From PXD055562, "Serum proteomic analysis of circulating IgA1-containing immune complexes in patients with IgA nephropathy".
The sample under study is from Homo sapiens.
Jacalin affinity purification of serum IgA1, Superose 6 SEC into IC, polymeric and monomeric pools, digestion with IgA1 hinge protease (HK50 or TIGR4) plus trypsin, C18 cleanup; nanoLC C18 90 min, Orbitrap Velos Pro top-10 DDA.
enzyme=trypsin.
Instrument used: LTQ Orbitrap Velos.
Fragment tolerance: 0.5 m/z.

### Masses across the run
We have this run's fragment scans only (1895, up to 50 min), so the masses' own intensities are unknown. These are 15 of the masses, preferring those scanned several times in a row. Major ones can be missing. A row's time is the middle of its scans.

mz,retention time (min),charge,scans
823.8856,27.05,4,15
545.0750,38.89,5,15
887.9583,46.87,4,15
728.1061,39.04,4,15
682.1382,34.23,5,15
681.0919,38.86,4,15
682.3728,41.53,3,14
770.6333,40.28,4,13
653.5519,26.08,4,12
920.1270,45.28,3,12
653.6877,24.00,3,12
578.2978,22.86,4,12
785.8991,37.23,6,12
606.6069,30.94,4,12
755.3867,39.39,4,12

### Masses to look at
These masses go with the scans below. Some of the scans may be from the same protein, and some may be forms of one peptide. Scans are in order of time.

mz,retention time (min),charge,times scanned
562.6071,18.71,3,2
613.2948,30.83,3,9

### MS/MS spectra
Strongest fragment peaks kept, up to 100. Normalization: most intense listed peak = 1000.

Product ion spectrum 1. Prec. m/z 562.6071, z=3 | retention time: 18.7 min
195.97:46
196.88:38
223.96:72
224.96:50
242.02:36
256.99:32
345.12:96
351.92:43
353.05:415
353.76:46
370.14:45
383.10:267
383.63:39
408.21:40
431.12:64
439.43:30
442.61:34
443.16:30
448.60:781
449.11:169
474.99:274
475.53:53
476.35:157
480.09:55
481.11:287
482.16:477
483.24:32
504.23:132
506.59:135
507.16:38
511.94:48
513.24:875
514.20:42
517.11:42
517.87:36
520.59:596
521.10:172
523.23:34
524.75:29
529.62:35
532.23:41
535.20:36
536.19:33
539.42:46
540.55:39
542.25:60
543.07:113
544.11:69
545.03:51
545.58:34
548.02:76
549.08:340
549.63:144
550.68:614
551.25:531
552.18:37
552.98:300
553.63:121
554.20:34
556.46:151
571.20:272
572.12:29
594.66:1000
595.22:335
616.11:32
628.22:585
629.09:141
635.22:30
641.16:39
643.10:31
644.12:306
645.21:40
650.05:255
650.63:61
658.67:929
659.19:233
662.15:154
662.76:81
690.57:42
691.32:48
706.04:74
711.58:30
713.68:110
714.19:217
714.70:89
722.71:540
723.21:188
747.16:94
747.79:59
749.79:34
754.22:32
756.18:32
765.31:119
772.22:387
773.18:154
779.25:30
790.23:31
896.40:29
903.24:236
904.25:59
Assignment: QLQQYEMHGPEGLR
Certainty: secure, 99%
Ion assignments:
mz,ion
242.02,b_2
345.12,y_3
370.14,b_3
383.10,y_7^2
448.60,y_8^2
513.24,y_9^2
571.20,y_5
572.12,y_5 isotope
594.66,y_10^2
628.22,y_6
629.09,y_6 isotope
658.67,y_11^2
722.71,y_12^2
765.31,y_7
790.23,b_6
896.40,y_8

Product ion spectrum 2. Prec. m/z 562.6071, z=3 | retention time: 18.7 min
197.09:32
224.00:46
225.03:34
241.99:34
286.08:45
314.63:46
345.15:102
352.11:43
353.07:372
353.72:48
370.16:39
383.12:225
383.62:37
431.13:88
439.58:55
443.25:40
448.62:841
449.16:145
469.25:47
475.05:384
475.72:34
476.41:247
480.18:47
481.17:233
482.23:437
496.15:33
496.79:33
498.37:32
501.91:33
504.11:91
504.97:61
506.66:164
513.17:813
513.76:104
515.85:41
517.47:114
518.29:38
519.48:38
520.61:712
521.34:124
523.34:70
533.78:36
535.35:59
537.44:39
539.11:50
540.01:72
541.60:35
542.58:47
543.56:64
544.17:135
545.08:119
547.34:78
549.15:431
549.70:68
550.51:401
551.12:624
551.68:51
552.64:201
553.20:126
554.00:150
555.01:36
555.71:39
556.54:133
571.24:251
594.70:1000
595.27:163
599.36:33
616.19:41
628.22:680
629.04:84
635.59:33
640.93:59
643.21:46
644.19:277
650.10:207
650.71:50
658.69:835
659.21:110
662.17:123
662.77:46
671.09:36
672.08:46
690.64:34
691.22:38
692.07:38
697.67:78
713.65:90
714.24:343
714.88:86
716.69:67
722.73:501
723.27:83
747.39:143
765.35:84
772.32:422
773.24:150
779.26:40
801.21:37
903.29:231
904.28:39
The same precursor as scan 1 and at about the same time. The peaks in common include that scan's y_6, y_7, y_7^2, y_8^2, y_9^2, y_10^2, y_11^2 and y_12^2.
Assignment: QLQQYEMHGPEGLR
Certainty: secure, 99%
Ion assignments:
mz,ion
345.15,y_3
370.16,b_3
383.12,y_7^2
448.62,y_8^2
481.17,b_4-NH3
482.23,y_12^3
498.37,b_4
513.17,y_9^2
571.24,y_5
594.70,y_10^2
628.22,y_6
629.04,y_6 isotope
658.69,y_11^2
722.73,y_12^2
747.39,b_13-H2O^2 or y_7-H2O
765.35,y_7
772.32,b_6-H2O
773.24,b_6-H2O isotope

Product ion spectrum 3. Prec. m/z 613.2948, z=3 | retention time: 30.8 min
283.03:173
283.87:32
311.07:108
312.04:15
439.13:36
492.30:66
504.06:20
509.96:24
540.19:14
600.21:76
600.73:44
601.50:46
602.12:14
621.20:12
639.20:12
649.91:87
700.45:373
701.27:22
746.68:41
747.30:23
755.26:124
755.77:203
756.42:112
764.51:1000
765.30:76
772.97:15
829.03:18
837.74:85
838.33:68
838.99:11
Assignment: YFQTVTDYGKDLMEK
Certainty: secure, 99%
Ion assignments:
mz,ion
283.03,a_2
311.07,b_2
439.13,b_3
492.30,y_8^2
600.21,y_10^2
649.91,y_11^2
700.45,y_12^2
755.26,y_13-H2O^2
764.51,y_13^2

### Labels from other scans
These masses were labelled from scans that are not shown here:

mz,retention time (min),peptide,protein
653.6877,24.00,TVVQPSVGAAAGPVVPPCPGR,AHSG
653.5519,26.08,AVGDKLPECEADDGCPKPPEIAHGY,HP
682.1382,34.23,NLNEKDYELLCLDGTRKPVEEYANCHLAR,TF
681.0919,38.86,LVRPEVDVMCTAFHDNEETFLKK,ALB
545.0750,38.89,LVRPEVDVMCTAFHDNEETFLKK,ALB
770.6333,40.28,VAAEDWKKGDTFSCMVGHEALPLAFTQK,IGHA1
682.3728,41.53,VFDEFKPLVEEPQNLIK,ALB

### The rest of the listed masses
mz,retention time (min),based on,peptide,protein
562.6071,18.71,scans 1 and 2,QLQQYEMHGPEGLR,A2M
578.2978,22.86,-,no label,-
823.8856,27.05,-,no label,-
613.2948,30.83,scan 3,YFQTVTDYGKDLMEK,APOA2
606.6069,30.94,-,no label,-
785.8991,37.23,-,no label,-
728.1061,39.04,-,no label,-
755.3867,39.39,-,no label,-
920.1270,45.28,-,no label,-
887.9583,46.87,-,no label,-